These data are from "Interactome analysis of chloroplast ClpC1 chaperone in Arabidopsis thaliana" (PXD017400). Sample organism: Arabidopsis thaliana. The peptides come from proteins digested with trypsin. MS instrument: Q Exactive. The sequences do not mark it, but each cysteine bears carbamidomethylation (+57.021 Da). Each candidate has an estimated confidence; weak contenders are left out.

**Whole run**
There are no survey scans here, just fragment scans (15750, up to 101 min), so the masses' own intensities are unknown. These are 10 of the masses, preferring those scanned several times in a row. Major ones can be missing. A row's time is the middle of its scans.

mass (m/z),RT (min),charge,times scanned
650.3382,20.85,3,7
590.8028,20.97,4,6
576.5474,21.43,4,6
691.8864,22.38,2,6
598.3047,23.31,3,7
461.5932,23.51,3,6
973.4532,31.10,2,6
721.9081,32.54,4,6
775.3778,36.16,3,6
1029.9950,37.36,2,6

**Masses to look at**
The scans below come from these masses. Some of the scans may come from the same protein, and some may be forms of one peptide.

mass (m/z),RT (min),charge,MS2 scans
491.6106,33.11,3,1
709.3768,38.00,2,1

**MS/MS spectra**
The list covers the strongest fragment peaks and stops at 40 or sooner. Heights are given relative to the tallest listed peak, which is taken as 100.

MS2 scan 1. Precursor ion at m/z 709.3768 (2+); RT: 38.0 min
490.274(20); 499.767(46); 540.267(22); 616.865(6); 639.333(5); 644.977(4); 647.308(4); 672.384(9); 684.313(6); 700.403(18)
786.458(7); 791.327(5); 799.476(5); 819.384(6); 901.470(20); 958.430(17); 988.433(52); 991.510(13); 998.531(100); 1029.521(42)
Fragment annotation: -
Rank 1: unknown
Several fragments fit a peptide of similar m/z: DFKVPLVDDVPDNGNLIGAK/3 at m/z 709.38, with 700.403 b6, 799.476 b7, 901.470 y9, 998.531 y10, 1029.521 b9

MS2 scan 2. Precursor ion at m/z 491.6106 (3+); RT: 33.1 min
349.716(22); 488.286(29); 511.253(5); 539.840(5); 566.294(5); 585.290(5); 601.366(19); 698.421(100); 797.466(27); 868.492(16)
Fragment annotation: 488.286 y4, 601.366 y5, 698.421 y6, 349.716 y6^2
Rank 1: AFSSSPVVPLAIER - about even

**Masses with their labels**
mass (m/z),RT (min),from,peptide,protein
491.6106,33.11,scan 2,AFSSSPVVPLAIER (uncertain),"At2g21390, if the peptide is right"
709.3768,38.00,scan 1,unassigned,-